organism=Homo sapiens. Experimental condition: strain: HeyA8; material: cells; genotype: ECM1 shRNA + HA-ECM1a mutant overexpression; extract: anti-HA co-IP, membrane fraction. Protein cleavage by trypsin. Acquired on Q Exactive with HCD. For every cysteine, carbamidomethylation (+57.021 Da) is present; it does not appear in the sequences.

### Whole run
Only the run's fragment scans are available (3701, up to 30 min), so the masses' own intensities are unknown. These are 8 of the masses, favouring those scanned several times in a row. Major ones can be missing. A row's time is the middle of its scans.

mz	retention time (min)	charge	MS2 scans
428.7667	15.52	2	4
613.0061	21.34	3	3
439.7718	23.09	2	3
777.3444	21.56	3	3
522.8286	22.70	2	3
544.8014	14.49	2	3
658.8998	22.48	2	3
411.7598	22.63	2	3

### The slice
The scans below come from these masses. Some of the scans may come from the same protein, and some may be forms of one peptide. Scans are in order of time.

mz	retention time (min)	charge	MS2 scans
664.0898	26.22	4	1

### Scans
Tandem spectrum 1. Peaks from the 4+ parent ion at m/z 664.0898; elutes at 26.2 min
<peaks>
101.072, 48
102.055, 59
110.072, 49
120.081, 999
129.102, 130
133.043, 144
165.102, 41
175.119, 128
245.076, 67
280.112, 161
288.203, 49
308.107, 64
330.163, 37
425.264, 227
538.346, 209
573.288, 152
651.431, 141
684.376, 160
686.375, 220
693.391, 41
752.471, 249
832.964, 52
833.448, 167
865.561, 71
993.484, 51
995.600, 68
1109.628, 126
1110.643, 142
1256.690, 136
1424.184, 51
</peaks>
First choice: KDTEVLFCFEQFDELTLLHLR, 0.99
From: Heat shock protein 75 kDa, mitochondrial (TRAP1, Q12931)
Peak annotations:
120.081  imm. F
752.471  y6
425.264  y3
686.375  b6
538.346  y4
833.448  b7
280.112  int FC-CO
684.376  y11-NH3²⁺
573.288  b5
133.043  imm. C(cam)
651.431  y5
1256.690  y10
175.119  y1
1109.628  y9
865.561  y7
245.076  int DE
308.107  int FC
102.055  imm. E
993.484  b8
288.203  y2
110.072  imm. H
101.072  imm. Q

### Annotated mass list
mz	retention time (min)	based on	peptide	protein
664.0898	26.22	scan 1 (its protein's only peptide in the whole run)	KDTEVLFCFEQFDELTLLHLR	TRAP1 (rests on one peptide)